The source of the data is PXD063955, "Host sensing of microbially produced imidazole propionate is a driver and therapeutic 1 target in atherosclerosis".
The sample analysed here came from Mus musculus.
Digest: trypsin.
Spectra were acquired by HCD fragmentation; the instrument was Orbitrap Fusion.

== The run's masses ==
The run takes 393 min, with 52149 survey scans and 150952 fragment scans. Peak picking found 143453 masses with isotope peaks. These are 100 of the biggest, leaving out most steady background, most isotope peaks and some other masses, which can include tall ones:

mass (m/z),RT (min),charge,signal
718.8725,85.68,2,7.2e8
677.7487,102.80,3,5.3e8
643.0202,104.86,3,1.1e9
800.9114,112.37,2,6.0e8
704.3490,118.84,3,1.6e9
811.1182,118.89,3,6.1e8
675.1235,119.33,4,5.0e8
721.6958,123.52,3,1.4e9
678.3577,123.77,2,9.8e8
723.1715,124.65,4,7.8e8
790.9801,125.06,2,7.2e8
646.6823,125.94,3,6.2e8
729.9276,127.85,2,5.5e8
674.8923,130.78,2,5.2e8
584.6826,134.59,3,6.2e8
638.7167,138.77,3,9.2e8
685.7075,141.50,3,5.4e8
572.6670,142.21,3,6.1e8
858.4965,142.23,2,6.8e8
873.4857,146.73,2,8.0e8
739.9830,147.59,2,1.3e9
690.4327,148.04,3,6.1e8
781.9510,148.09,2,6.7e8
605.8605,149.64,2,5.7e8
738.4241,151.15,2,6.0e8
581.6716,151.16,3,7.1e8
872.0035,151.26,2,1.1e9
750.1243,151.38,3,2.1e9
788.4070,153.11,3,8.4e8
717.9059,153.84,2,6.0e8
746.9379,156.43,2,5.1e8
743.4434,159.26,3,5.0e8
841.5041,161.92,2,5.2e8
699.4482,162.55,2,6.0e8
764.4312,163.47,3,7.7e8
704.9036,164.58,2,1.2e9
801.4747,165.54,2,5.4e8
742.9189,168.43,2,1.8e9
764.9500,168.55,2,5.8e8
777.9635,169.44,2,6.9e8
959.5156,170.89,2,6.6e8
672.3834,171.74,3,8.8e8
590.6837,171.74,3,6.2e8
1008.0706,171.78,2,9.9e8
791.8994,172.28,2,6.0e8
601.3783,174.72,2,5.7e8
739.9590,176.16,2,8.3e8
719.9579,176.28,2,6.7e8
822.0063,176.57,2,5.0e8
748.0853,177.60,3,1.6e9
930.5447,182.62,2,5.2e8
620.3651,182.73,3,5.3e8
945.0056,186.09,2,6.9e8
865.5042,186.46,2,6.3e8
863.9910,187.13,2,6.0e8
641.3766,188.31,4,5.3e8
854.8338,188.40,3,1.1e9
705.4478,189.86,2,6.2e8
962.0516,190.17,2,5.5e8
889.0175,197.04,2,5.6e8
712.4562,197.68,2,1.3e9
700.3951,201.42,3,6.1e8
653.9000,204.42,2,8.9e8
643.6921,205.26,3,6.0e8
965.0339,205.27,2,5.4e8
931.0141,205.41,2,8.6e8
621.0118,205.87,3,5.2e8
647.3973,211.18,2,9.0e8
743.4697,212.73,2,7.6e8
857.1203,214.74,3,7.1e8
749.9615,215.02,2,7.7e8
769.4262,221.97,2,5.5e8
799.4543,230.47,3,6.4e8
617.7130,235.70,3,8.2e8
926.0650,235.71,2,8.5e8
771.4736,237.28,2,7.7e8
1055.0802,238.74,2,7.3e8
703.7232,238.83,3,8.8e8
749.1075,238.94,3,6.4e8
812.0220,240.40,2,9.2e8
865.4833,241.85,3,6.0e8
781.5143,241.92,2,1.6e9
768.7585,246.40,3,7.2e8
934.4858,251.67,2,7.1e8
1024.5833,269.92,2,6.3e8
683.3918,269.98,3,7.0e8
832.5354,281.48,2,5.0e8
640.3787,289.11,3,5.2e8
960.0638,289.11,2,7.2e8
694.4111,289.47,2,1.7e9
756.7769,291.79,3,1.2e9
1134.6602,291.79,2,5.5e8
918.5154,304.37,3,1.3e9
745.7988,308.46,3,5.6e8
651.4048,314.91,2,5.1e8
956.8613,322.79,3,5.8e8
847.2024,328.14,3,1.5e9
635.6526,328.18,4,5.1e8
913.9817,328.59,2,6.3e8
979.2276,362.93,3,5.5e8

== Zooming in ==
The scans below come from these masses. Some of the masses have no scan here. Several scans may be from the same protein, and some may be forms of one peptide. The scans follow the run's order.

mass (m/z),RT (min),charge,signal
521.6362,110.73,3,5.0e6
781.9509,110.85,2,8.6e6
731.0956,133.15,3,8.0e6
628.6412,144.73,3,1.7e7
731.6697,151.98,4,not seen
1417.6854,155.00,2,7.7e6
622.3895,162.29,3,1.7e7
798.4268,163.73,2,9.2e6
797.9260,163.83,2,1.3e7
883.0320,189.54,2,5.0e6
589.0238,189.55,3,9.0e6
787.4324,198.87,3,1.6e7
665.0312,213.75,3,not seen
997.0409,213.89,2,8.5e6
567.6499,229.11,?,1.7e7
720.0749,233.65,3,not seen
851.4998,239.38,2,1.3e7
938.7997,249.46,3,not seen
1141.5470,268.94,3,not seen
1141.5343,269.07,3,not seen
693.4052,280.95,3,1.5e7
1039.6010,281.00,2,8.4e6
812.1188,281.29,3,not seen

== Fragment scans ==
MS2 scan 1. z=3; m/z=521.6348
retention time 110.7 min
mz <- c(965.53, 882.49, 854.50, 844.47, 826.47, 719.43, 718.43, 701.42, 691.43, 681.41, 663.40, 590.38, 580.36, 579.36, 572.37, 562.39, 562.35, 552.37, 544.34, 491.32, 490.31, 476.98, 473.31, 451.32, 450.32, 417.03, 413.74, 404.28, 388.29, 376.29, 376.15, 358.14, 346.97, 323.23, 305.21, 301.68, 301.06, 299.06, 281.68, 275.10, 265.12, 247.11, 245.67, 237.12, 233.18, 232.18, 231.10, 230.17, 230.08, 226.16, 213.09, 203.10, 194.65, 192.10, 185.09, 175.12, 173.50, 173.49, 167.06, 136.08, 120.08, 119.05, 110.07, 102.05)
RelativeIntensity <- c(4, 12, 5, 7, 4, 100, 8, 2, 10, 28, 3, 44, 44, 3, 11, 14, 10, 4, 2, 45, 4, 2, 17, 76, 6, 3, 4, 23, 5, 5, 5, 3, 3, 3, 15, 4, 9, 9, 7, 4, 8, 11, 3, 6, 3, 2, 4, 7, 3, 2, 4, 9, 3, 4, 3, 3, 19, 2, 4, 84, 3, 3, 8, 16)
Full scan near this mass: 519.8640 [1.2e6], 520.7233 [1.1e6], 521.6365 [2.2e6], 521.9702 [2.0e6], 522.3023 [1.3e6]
Best candidate: (tmtpro)-VSVEYTEK(tmtpro) (99%)
From: Ribosomal RNA small subunit methyltransferase NEP1 (Emg1, O35130)
Matched peaks: 719.43 b4, 136.08 imm(Y), 451.32 y1, 491.32 b2, 580.36 y2, 590.38 b3, 681.41 y3, 404.28 b1, 473.31 b2-18, 102.05 imm(E), 305.21 intact tag, 562.39 a3, 882.49 b5, 572.37 b3-18, 247.11 internal-YT-18, 562.35 y2-18, 691.43 a4, 203.10 internal-TE-28, 265.12 internal-YT, 281.68 y2-18^2, 844.47 y4, 237.12 internal-YT-28, 854.50 a5, 376.29 a1, 826.47 y4-18, 231.10 internal-TE, 413.74 y4-18^2, 965.53 b6-18, 213.09 internal-TE-18, 663.40 y3-18, 226.16 y1^2

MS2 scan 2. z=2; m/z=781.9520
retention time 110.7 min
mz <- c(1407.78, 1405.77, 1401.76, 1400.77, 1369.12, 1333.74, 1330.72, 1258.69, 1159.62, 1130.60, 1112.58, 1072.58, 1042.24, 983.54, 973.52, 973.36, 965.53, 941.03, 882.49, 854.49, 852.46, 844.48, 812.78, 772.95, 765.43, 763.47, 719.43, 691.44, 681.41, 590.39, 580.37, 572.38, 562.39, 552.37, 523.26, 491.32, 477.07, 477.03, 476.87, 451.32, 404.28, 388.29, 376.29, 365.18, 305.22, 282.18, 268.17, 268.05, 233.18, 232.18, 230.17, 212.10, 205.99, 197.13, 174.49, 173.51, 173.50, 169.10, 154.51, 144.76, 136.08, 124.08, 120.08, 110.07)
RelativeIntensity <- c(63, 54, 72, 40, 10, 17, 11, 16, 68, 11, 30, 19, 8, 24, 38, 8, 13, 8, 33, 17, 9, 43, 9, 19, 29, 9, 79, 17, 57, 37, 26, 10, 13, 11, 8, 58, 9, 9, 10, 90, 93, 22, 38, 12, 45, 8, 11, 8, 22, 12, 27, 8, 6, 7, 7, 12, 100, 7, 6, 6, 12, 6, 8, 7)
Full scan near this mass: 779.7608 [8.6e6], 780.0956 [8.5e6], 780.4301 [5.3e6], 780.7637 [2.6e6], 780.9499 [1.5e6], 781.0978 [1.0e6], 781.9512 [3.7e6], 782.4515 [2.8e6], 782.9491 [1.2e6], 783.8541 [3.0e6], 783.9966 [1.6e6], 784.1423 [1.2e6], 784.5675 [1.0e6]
Same neutral mass as scan 1, in a different charge state and at about the same time. The peaks in common include scan 1's b2, b3, b4, b5, y1, y2, y3 and y4.
Best candidate: (tmtpro)-VSVEYTEK(tmtpro) (99%)
From: Ribosomal RNA small subunit methyltransferase NEP1 (Emg1, O35130)
Matched peaks: 404.28 b1, 451.32 y1, 719.43 b4, 1159.62 y7, 491.32 b2, 681.41 y3, 305.22 intact tag, 844.48 y4, 376.29 a1, 973.52 y5, 590.39 b3, 882.49 b5, 1112.58 b7, 580.37 y2, 983.54 b6, 1072.58 y6, 772.95 prec-18^2, 854.49 a5, 691.44 a4, 562.39 a3, 965.53 b6-18, 136.08 imm(Y), 572.38 b3-18

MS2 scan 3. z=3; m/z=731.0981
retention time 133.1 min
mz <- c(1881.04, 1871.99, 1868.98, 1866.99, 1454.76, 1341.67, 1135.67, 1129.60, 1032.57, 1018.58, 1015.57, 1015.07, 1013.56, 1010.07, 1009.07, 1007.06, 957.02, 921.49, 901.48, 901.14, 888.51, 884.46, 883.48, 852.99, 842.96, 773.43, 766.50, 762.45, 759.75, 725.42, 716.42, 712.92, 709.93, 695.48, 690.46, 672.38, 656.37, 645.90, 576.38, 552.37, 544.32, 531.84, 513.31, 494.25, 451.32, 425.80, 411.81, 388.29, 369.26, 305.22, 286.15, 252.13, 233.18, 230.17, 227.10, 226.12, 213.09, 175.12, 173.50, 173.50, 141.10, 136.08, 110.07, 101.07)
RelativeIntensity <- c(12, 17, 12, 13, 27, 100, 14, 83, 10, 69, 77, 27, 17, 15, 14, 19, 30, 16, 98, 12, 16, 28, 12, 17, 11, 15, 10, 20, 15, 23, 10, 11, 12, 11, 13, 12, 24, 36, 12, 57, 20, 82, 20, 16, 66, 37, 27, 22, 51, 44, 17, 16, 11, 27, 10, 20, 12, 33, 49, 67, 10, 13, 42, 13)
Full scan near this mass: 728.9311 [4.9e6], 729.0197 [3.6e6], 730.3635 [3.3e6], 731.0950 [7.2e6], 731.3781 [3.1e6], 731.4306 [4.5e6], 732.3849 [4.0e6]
Best candidate: (tmtpro)-K(tmtpro)LPDLDQTQGALQR (99%)
From: WD repeat-containing protein 74 (Wdr74, Q8VCG3)
Matched peaks: 1341.67 y12, 901.48 y8, 1129.60 y10, 531.84 b4^2, 369.26 b1^2, 305.22 intact tag, 425.80 b2^2, 645.90 b6^2, 175.12 y1, 884.46 y8-17, 1454.76 y13, 725.42 prec-17^3, 544.32 y5, 286.15 y2-17, 852.99 b10^2, 888.51 b11^2, 773.43 y7, 1009.07 b13^2, 101.07 imm(Q), 883.48 y8-18, 213.09 internal-PD, 672.38 y6, 709.93 b7^2

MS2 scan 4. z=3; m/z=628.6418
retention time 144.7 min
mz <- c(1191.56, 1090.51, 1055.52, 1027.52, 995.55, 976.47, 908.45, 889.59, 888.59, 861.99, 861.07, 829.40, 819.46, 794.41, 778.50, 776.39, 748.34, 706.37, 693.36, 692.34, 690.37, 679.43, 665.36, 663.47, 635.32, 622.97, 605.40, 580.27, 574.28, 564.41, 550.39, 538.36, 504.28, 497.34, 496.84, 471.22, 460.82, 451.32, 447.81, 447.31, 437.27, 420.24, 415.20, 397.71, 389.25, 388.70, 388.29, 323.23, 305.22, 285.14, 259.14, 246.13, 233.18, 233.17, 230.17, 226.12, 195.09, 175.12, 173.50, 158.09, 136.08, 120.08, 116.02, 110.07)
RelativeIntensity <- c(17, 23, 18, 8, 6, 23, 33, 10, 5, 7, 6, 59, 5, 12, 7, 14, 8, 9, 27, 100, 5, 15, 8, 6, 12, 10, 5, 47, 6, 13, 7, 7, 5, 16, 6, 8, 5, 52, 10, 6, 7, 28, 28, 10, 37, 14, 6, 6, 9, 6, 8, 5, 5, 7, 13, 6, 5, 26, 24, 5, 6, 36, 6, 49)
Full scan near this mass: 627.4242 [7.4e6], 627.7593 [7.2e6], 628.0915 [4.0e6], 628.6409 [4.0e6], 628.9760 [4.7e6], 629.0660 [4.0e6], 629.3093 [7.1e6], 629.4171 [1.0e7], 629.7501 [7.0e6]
Best candidate: (tmtpro)-NC(cam)LTNFHGMDLTR at M+1 (90%)
From: Small ribosomal subunit protein eS1 (Rps3a, P97351)
Matched peaks: 692.34 y6, 829.40 y7, 110.07 imm(H), 389.25 y3, 120.08 imm(F), 415.20 y7^2, 175.12 y1, 1090.51 y9, 976.47 y8, 1191.56 y10, 776.39 b4-17, 635.32 y5, 305.22 intact tag, 259.14 y2-17, 285.14 internal-FH, 504.28 y4, 195.09 internal-HG, 158.09 y1-17

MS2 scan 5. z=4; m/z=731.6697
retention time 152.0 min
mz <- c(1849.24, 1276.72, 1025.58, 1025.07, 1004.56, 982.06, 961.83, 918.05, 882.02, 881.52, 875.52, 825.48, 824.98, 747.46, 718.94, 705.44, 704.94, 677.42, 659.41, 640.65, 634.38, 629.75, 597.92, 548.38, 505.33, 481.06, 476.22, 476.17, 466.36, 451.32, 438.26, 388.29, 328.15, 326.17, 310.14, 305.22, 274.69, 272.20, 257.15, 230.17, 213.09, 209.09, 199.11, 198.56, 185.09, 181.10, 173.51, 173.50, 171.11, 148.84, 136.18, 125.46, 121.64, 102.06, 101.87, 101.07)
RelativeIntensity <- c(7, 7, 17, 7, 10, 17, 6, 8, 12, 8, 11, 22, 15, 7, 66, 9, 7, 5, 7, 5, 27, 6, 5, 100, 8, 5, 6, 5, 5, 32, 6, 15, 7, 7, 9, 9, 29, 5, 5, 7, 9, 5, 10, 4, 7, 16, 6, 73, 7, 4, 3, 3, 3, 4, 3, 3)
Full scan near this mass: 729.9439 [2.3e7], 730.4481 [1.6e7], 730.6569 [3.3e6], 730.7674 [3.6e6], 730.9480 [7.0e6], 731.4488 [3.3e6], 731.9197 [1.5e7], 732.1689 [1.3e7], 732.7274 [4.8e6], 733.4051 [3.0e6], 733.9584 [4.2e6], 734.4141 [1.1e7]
Best candidate: (tmtpro)-TVELQEK(tmtpro)PDLAESPTEPK(tmtpro) (99%)
From: Ribosomal RNA-processing protein 7 homolog A (Rrp7a, Q9D1C9)
Matched peaks: 548.38 y2, 718.94 b7^2, 451.32 y1, 274.69 y2^2, 634.38 b3, 825.48 b9^2 13C, 1025.58 b13^2 13C, 181.10 internal-PT-18, 824.98 b9^2, 882.02 b10^2 13C, 875.52 b5, 1004.56 b6, 199.11 internal-PT, 305.22 intact tag, 213.09 internal-PD, 310.14 internal-PTE-18, 881.52 b10^2, 505.33 b2, 1025.07 b13^2, 747.46 b4, 326.17 internal-PDL, 185.09 internal-SP, 659.41 y3-18, 171.11 internal-PT-28, 328.15 internal-PTE, 438.26 y5^2, 677.42 y3, 102.06 imm(E), 101.07 imm(Q)

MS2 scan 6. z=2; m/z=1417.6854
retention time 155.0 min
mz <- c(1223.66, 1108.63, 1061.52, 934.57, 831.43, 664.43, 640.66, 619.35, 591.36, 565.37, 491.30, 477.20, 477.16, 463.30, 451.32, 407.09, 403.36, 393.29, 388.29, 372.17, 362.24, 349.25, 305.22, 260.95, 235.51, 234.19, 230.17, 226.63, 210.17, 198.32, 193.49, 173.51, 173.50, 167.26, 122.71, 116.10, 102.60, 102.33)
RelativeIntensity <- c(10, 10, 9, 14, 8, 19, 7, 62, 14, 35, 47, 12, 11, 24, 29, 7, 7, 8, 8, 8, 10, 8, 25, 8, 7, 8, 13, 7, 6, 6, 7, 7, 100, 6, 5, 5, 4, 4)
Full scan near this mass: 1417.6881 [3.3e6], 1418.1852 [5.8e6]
Best candidate: (tmtpro)-WQPDTEEEYEDSSGNVVNK(tmtpro) (99%)
From: Splicing factor 3A subunit 3 (Sf3a3, Q9D554)
Matched peaks: 619.35 b2, 491.30 b1, 565.37 y2, 451.32 y1, 305.22 intact tag, 463.30 a1, 664.43 y3, 591.36 a2, 934.57 y6, 1108.63 y8, 1223.66 y9, 831.43 b4

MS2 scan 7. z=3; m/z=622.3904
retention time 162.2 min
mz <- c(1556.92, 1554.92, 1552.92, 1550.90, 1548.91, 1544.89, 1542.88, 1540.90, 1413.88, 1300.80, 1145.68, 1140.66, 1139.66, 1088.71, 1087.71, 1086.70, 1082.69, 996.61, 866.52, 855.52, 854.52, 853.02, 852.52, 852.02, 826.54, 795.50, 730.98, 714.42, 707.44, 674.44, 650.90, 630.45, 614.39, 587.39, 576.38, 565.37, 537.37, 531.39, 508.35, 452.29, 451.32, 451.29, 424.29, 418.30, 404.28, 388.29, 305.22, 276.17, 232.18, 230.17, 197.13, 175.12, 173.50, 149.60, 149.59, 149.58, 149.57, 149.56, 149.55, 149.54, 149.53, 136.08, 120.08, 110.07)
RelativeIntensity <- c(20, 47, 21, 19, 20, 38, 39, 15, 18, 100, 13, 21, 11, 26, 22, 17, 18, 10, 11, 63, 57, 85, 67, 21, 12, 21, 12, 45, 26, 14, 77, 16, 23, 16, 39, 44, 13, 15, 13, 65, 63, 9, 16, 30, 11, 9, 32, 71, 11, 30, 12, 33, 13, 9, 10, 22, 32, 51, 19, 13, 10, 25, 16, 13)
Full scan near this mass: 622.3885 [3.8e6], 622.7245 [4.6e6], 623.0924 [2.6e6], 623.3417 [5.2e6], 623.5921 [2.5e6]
Best candidate: (tmtpro)-FIPGK(tmtpro)PVLETR (99%)
From: NFU1 iron-sulfur cluster scaffold homolog, mitochondrial (Nfu1, Q9QZ23)
Matched peaks: 1300.80 y9, 650.90 y9^2, 276.17 y2, 452.29 b1, 714.42 y6, 565.37 b2, 576.38 b5^2, 175.12 y1, 305.22 intact tag, 707.44 y10^2, 795.50 b9^2, 1413.88 y10, 424.29 a1, 120.08 imm(F), 587.39 internal-PGK(tmtpro), 674.44 b7^2, 537.37 a2, 730.98 b8^2

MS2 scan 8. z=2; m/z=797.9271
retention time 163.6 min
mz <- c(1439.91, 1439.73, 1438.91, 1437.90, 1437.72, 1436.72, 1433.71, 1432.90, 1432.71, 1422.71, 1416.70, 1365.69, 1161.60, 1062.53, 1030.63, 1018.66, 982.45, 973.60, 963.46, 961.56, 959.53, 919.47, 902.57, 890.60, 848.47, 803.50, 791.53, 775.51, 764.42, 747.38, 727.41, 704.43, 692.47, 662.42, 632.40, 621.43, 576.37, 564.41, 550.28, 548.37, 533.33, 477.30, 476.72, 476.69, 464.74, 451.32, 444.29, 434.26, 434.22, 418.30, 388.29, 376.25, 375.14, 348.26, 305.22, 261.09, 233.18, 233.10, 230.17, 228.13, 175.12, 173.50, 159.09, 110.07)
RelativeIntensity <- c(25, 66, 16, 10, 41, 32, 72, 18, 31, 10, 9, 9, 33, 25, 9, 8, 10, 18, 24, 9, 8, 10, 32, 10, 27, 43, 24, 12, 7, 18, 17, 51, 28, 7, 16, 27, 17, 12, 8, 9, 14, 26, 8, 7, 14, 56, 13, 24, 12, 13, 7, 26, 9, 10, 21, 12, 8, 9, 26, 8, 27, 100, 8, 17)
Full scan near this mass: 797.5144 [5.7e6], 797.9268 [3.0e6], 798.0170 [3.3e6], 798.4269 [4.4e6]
Best candidate: (tmtpro)-EVVSELAEC(cam)VR (99%)
From: Gem (Nuclear organelle) associated protein 4 (Gemin4, Q6P6L6)
Matched peaks: 1161.60 y10, 848.47 b5, 175.12 y1, 1062.53 y9, 963.46 y8, 434.26 b1, 305.22 intact tag, 747.38 y6, 632.40 b3, 533.33 b2, 434.22 y3, 961.56 b6

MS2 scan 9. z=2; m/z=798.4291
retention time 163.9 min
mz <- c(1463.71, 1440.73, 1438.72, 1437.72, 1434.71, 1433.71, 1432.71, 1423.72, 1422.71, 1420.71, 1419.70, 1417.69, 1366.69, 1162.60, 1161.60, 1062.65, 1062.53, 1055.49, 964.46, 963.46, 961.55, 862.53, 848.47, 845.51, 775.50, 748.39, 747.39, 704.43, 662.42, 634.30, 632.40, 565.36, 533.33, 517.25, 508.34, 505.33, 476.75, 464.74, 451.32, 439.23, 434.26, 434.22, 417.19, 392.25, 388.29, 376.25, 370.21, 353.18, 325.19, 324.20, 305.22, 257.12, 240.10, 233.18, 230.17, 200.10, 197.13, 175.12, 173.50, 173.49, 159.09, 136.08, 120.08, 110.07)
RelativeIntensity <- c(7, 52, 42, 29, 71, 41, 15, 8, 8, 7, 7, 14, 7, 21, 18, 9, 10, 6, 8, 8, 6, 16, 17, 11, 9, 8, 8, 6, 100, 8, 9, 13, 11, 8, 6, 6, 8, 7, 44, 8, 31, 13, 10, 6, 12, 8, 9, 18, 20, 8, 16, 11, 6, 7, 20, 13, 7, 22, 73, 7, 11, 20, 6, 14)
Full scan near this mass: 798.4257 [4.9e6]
Best candidate: (tmtpro)-EVVSELAEC(cam)VR at M+1 (99%)
From: Gem (Nuclear organelle) associated protein 4 (Gemin4, Q6P6L6)
Matched peaks: 434.26 b1, 175.12 y1, 1162.60 y10 13C, 1161.60 y10, 848.47 b5, 305.22 intact tag, 434.22 y3, 533.33 b2, 417.19 y3-17, 1062.53 y9, 632.40 b3, 964.46 y8 13C, 634.30 y5, 963.46 y8, 748.39 y6 13C, 747.39 y6, 961.55 b6, 505.33 a2

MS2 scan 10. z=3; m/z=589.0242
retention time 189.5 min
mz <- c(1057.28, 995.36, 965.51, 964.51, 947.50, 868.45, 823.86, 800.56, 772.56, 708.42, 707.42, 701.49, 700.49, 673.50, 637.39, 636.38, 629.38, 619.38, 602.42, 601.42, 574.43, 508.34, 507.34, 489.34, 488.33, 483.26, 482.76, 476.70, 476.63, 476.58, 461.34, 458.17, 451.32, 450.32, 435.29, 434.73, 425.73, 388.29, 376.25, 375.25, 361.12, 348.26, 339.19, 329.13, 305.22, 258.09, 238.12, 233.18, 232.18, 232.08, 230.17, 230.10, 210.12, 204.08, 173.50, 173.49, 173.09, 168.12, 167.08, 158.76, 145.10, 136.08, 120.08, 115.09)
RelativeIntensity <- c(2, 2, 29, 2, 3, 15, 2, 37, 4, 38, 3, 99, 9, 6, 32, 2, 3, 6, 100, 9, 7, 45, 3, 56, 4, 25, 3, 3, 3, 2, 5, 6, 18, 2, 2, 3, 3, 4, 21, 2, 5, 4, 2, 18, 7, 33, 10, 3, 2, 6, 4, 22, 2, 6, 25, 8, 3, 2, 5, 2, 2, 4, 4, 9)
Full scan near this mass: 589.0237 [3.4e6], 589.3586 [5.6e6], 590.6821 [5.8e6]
Best candidate: (tmtpro)-ALIVVPC(cam)AEGK(tmtpro) (99%)
From: Isoform 2 of Splicing regulatory glutamine/lysine-rich protein 1 (Srek1, Q8BZX4-2)
Matched peaks: 602.42 b3, 701.49 b4, 489.34 b2, 508.34 y2, 708.42 y4, 800.56 b5, 258.09 internal-PC(cam), 637.39 y3, 965.51 y6, 483.26 y6^2, 230.10 internal-PC(cam)-28, 376.25 b1, 329.13 internal-PC(cam)A, 451.32 y1, 868.45 y5, 305.22 intact tag, 574.43 a3, 619.38 y3-18, 458.17 internal-PC(cam)AE, 204.08 internal-C(cam)A-28, 232.08 internal-C(cam)A, 673.50 a4, 361.12 internal-C(cam)AE, 461.34 a2, 348.26 a1, 772.56 a5, 434.73 y5^2, 425.73 y5-18^2, 947.50 y6-18

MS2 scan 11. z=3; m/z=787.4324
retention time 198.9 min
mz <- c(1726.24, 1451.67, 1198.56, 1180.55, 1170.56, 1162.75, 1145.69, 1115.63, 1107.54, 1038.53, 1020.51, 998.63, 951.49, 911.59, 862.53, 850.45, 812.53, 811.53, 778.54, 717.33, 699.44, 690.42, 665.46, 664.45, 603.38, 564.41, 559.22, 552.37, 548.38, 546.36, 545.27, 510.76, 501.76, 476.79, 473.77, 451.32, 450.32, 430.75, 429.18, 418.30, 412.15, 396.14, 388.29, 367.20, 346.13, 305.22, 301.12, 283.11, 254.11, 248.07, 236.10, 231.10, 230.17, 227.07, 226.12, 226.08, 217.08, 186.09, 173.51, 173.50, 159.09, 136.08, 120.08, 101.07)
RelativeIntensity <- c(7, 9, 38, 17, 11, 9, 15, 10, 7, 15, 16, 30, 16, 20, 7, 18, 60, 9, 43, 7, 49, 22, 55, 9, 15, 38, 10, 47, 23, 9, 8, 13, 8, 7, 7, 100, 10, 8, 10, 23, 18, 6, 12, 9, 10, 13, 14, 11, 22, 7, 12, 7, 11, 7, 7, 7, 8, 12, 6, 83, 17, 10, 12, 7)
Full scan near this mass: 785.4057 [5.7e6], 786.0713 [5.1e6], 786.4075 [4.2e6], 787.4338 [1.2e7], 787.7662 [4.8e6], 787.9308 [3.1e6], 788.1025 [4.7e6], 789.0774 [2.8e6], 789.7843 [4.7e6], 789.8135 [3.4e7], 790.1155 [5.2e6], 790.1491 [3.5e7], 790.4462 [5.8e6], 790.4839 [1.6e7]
Best candidate: (tmtpro)-LQGSC(cam)TSC(cam)PSSIITLK(tmtpro) (99%)
From: NFU1 iron-sulfur cluster scaffold homolog, mitochondrial (Nfu1, Q9QZ23)
Matched peaks: 451.32 y1, 665.46 y3, 778.54 y4, 564.41 y2, 1198.56 b8, 418.30 b1, 690.42 b4, 850.45 b5, 1180.55 b8-18, 1020.51 b7-18, 951.49 b6, 1038.53 b7, 603.38 b3, 305.22 intact tag, 1170.56 a8, 1162.75 y8, 546.36 b2, 1451.67 b11-18, 101.07 imm(Q)

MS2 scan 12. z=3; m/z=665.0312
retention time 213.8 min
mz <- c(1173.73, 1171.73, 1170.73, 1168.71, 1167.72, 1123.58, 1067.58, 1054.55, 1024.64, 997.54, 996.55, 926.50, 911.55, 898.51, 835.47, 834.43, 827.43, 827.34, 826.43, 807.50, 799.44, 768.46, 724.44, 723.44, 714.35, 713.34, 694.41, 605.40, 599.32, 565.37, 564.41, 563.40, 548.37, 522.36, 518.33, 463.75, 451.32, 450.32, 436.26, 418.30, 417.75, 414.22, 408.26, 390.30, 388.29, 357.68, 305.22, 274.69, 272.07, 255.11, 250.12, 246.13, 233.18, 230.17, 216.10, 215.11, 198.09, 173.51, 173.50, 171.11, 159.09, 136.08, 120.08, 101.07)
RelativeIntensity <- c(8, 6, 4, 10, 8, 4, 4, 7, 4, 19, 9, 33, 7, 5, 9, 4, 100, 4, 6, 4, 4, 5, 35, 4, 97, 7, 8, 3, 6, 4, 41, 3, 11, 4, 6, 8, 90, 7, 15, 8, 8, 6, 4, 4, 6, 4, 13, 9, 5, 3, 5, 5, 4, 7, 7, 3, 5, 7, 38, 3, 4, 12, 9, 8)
Best candidate: (tmtpro)-MYDLVAGSQC(cam)LK(tmtpro) (99%)
From: Glycerol-3-phosphate dehydrogenase, mitochondrial (Gpd2, Q64521)
Matched peaks: 827.43 b4, 714.35 b3, 451.32 y1, 564.41 y2, 724.44 y3, 926.50 b5, 997.54 b6, 436.26 b1, 305.22 intact tag, 136.08 imm(Y), 835.47 y4-17, 996.55 y6, 101.07 imm(Q), 1054.55 b7, 216.10 internal-SQ, 599.32 b2, 898.51 a5, 198.09 internal-SQ-18, 799.44 a4, 1067.58 y7, 1123.58 b8-18, 408.26 a1, 171.11 internal-VA

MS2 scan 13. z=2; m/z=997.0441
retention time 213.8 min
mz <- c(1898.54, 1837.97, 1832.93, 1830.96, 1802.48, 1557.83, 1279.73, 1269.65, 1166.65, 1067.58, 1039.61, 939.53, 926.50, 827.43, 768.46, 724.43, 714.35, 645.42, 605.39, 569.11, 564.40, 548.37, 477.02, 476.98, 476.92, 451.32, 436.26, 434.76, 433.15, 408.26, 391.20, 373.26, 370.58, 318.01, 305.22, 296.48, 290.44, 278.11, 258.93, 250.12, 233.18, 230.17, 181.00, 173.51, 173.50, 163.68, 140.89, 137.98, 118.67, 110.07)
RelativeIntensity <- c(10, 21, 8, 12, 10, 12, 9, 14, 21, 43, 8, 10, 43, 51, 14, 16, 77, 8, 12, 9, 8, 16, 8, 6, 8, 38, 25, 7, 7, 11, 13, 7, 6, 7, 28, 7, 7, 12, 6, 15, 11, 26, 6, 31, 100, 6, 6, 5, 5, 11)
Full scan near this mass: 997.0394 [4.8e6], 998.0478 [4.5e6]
Same neutral mass as scan 12, at another charge and at about the same time. Recurring here: scan 12's b1, b3, b4, b5, y1, y2, y3 and y7.
Best candidate: (tmtpro)-MYDLVAGSQC(cam)LK(tmtpro) (99%)
From: Glycerol-3-phosphate dehydrogenase, mitochondrial (Gpd2, Q64521)
Matched peaks: 714.35 b3, 827.43 b4, 1067.58 y7, 926.50 b5, 451.32 y1, 305.22 intact tag, 436.26 b1, 1166.65 y8, 724.43 y3, 1269.65 b9, 1557.83 y11, 408.26 a1, 939.53 y5, 1279.73 y9, 564.40 y2

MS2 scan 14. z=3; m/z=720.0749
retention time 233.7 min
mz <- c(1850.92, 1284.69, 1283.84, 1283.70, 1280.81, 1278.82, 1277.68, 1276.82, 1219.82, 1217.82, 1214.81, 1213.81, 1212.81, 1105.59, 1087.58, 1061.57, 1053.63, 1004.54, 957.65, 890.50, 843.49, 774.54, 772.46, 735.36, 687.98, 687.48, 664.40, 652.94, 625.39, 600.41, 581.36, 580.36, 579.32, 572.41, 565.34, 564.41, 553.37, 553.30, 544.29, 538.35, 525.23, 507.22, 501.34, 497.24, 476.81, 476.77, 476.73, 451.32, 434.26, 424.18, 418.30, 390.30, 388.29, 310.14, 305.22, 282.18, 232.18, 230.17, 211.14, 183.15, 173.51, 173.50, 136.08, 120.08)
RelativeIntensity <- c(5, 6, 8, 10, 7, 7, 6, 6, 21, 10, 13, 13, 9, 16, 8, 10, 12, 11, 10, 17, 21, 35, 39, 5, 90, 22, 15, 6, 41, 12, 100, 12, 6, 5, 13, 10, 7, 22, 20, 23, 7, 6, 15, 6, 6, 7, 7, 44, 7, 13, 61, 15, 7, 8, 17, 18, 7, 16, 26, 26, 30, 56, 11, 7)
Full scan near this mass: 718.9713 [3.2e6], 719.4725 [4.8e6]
Best candidate: (tmtpro)-LYPPDNTPLAFSSK(tmtpro) (99%)
From: Isoform 2 of Splicing regulatory glutamine/lysine-rich protein 1 (Srek1, Q8BZX4-2)
Matched peaks: 581.36 b2, 418.30 b1, 451.32 y1, 625.39 y3, 772.46 y4, 538.35 y2, 843.49 y5, 282.18 internal-PLA, 305.22 intact tag, 890.50 b5, 1105.59 b7, 390.30 a1, 424.18 internal-PPDN, 1053.63 y7, 136.08 imm(Y), 1004.54 b6, 1087.58 b7-18, 310.14 internal-PPD, 553.37 a2, 525.23 internal-PPDNT, 120.08 imm(F)

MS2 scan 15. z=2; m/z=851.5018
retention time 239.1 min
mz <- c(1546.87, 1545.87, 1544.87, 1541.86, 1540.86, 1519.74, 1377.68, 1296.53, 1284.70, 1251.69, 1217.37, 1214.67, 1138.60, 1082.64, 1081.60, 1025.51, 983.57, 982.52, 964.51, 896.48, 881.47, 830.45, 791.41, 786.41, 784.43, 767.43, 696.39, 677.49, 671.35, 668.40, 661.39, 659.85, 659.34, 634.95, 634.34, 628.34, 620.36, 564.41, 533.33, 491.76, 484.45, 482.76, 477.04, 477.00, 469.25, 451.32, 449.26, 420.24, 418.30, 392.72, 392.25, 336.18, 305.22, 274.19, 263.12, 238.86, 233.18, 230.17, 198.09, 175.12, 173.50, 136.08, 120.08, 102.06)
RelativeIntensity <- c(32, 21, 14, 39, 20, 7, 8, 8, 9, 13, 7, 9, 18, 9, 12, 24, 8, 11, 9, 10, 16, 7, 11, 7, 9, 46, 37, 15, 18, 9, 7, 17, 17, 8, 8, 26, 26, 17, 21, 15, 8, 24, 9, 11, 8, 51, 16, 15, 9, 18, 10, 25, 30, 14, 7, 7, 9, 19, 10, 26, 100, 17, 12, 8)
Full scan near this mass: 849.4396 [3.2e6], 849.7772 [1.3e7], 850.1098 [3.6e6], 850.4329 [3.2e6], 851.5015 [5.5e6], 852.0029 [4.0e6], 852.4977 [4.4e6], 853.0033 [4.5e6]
Best candidate: (tmtpro)-SVEFEELLK(tmtpro) (99%)
From: Splicing factor 3A subunit 3 (Sf3a3, Q9D554)
Matched peaks: 451.32 y1, 767.43 b4, 305.22 intact tag, 620.36 b3, 1025.51 b6, 1138.60 b7, 564.41 y2, 677.49 y3, 1251.69 b8, 120.08 imm(F), 896.48 b5, 392.25 b1, 1082.64 y6, 102.06 imm(E)

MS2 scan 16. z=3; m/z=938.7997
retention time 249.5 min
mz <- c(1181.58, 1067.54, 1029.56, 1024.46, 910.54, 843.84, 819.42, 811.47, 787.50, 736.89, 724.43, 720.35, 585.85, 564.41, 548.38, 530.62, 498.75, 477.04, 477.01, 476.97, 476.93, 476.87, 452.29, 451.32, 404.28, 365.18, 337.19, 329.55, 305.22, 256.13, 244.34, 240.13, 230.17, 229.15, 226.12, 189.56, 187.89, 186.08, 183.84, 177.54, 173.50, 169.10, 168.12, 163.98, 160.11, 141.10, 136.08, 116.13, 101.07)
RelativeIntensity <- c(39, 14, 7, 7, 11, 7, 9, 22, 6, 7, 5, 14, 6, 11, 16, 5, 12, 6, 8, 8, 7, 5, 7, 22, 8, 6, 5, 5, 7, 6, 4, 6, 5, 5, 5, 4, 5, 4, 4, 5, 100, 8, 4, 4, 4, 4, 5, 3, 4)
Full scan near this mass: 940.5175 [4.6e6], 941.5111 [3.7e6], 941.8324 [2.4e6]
Best candidate: (tmtpro)-FTEEQGANPC(cam)TSFMVSC(cam)LK(tmtpro) (90%)
From: Gem (Nuclear organelle) associated protein 4 (Gemin4, Q6P6L6)
Matched peaks: 1181.58 b8, 451.32 y1, 811.47 y4, 1067.54 b7, 910.54 y5, 564.41 y2, 305.22 intact tag, 452.29 b1, 724.43 y3, 101.07 imm(Q)

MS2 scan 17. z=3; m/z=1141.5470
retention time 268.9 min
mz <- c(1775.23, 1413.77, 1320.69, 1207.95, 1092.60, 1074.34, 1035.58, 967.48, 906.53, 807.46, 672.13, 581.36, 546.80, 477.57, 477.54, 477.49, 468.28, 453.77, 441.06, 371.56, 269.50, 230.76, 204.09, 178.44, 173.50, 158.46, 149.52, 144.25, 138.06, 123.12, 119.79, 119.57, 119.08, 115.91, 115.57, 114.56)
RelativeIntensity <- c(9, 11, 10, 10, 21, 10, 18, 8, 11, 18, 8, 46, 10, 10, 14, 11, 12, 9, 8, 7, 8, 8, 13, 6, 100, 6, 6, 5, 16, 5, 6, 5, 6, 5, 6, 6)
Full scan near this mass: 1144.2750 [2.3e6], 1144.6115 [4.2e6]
Best candidate: (tmtpro)-YIPEVEGVEQVMDDDESDEK(tmtpro)EANSS (90%)
From: NFU1 iron-sulfur cluster scaffold homolog, mitochondrial (Nfu1, Q9QZ23)
Matched peaks: 581.36 b2, 1092.60 b7, 1035.58 b6, 807.46 b4, 468.28 b1, 906.53 b5, 1320.69 b9

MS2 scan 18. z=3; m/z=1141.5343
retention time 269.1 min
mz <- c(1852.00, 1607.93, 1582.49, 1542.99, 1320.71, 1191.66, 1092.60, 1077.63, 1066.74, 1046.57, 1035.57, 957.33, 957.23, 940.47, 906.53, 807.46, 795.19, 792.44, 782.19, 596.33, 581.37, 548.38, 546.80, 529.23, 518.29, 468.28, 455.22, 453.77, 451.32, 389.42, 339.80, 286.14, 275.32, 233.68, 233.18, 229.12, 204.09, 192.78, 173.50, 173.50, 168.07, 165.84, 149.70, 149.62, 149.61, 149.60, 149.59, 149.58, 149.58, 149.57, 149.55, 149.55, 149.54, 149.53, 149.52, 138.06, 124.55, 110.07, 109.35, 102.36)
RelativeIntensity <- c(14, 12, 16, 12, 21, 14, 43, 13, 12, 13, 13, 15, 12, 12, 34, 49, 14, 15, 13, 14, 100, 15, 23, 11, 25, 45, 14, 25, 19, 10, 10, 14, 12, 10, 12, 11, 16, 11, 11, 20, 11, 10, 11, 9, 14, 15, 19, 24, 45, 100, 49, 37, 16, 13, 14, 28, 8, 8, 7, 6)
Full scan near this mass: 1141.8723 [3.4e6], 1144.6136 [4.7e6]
The same precursor as scan 17 and at about the same time. Recurring here: that scan's b1, b2, b4, b5, b6, b7 and b9.
Best candidate: (tmtpro)-YIPEVEGVEQVMDDDESDEK(tmtpro)EANSS (90%)
From: NFU1 iron-sulfur cluster scaffold homolog, mitochondrial (Nfu1, Q9QZ23)
Matched peaks: 581.37 b2, 807.46 b4, 468.28 b1, 1092.60 b7, 906.53 b5, 1320.71 b9, 455.22 internal-PEVE, 286.14 internal-VEG, 1191.66 b8, 1035.57 b6

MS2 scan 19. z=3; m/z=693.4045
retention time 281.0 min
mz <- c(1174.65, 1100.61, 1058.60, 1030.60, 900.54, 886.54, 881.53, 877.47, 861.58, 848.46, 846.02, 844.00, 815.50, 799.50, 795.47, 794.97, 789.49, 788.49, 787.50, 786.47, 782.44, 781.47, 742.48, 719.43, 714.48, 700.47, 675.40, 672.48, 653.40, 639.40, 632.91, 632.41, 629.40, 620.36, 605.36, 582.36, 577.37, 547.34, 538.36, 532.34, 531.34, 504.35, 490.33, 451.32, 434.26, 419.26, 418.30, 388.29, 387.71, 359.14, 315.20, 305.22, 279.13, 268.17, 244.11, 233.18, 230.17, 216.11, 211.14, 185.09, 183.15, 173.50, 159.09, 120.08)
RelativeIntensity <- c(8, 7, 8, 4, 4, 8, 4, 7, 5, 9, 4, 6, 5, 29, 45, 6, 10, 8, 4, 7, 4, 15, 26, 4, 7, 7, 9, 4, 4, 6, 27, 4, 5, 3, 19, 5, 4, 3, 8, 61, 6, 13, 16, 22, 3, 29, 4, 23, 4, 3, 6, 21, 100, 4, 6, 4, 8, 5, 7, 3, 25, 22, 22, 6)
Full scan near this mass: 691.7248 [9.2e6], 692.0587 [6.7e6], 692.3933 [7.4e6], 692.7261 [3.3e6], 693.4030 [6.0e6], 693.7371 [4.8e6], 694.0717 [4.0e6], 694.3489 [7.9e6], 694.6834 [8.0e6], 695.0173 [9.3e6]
Best candidate: (tmtpro)-NLPLGWDGK(tmtpro)PIPY (99%)
From: Splicing factor 3A subunit 3 (Sf3a3, Q9D554)
Matched peaks: 279.13 y2, 532.34 b2, 795.47 b9^2, 799.50 b5, 419.26 b1, 742.48 b4, 183.15 internal-LP-28, 159.09 imm(W), 305.22 intact tag, 605.36 internal-DGK(tmtpro), 490.33 internal-GK(tmtpro), 504.35 a2, 714.48 a4, 1100.61 b7, 211.14 internal-LP, 700.47 internal-GK(tmtpro)PI, 786.47 b9-18^2, 244.11 internal-GW, 844.00 b10^2, 216.11 internal-GW-28, 629.40 b3, 900.54 b11^2, 268.17 internal-PLG, 359.14 internal-GWD

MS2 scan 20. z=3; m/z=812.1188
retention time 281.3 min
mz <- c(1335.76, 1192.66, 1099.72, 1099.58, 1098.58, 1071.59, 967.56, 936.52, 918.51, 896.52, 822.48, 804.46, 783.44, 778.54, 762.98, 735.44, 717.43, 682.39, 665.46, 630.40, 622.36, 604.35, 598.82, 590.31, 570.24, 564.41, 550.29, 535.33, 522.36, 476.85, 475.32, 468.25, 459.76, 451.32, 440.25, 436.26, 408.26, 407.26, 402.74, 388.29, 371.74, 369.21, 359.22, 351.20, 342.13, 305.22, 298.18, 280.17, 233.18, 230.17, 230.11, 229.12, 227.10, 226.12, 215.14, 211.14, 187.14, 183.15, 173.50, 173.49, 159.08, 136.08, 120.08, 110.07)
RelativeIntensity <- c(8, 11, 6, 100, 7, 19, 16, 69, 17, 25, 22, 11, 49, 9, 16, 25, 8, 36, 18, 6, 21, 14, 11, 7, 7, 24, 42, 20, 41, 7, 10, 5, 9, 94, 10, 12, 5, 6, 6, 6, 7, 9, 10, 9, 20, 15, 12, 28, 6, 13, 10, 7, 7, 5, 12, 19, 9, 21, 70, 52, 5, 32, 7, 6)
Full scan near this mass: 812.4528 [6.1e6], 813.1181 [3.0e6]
Best candidate: (tmtpro)-MVSISNYPLSAALTC(cam)AK(tmtpro) (99%)
From: Ribosomal RNA small subunit methyltransferase NEP1 (Emg1, O35130)
Matched peaks: 1099.58 b7, 451.32 y1, 936.52 b6, 783.44 y4, 522.36 y2, 682.39 y3, 136.08 imm(Y), 280.17 internal-PLS-18, 896.52 y5, 735.44 b4, 822.48 b5, 622.36 b3, 183.15 internal-PL-28, 535.33 b2, 1071.59 a7, 211.14 internal-PL, 918.51 b6-18, 967.56 y6, 305.22 intact tag, 604.35 b3-18, 298.18 internal-PLS, 436.26 b1, 215.14 internal-LT, 804.46 b5-18, 230.11 internal-SAA, 440.25 y5-17^2, 187.14 internal-LT-28, 369.21 internal-PLSA, 717.43 b4-18, 1335.76 y10, 408.26 a1, 159.08 internal-SA

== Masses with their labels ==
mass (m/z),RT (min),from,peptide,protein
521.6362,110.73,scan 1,(tmtpro)-VSVEYTEK(tmtpro),Emg1
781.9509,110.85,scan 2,(tmtpro)-VSVEYTEK(tmtpro),Emg1
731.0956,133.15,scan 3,(tmtpro)-K(tmtpro)LPDLDQTQGALQR,Wdr74
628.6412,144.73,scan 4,(tmtpro)-NC(cam)LTNFHGMDLTR at M+1,Rps3a
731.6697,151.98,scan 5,(tmtpro)-TVELQEK(tmtpro)PDLAESPTEPK(tmtpro),Rrp7a
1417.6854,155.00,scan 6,(tmtpro)-WQPDTEEEYEDSSGNVVNK(tmtpro),Sf3a3
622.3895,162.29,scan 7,(tmtpro)-FIPGK(tmtpro)PVLETR,Nfu1
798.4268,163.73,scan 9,(tmtpro)-EVVSELAEC(cam)VR at M+1,Gemin4
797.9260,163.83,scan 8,(tmtpro)-EVVSELAEC(cam)VR,Gemin4
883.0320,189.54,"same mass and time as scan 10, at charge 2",(tmtpro)-ALIVVPC(cam)AEGK(tmtpro),Srek1
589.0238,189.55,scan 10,(tmtpro)-ALIVVPC(cam)AEGK(tmtpro),Srek1
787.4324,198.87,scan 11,(tmtpro)-LQGSC(cam)TSC(cam)PSSIITLK(tmtpro),Nfu1
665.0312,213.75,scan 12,(tmtpro)-MYDLVAGSQC(cam)LK(tmtpro),Gpd2
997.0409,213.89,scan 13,(tmtpro)-MYDLVAGSQC(cam)LK(tmtpro),Gpd2
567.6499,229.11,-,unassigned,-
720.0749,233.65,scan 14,(tmtpro)-LYPPDNTPLAFSSK(tmtpro),Srek1
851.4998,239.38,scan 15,(tmtpro)-SVEFEELLK(tmtpro),Sf3a3
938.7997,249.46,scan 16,(tmtpro)-FTEEQGANPC(cam)TSFMVSC(cam)LK(tmtpro),Gemin4
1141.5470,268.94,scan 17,(tmtpro)-YIPEVEGVEQVMDDDESDEK(tmtpro)EANSS,Nfu1
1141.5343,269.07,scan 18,(tmtpro)-YIPEVEGVEQVMDDDESDEK(tmtpro)EANSS,Nfu1
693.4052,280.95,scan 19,(tmtpro)-NLPLGWDGK(tmtpro)PIPY,Sf3a3
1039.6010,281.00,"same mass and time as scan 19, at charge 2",(tmtpro)-NLPLGWDGK(tmtpro)PIPY,Sf3a3
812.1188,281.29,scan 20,(tmtpro)-MVSISNYPLSAALTC(cam)AK(tmtpro),Emg1

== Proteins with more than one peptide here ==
- Scans 1, 2 and 20: 2 peptides of Ribosomal RNA small subunit methyltransferase NEP1 (Emg1, O35130). These scans cover residues 208-232 of its 244 residues.
- Scans 6, 15 and 19: 3 peptides of Splicing factor 3A subunit 3 (Sf3a3, Q9D554). These scans cover residues 107-115, 382-394 and 471-489 of its 501 residues.
- Scans 7, 11, 17 and 18: 3 peptides of NFU1 iron-sulfur cluster scaffold homolog, mitochondrial (Nfu1, Q9QZ23). These scans cover residues 72-82, 206-221 and 231-255 of its 255 residues.
- Scans 8, 9 and 16: 2 peptides of Gem (Nuclear organelle) associated protein 4 (Gemin4, Q6P6L6). These scans cover residues 374-384 and 590-608 of its 1058 residues.
- Scans 10 and 14: 2 peptides of Isoform 2 of Splicing regulatory glutamine/lysine-rich protein 1 (Srek1, Q8BZX4-2). These scans cover residues 50-63 and 90-100 of its 610 residues.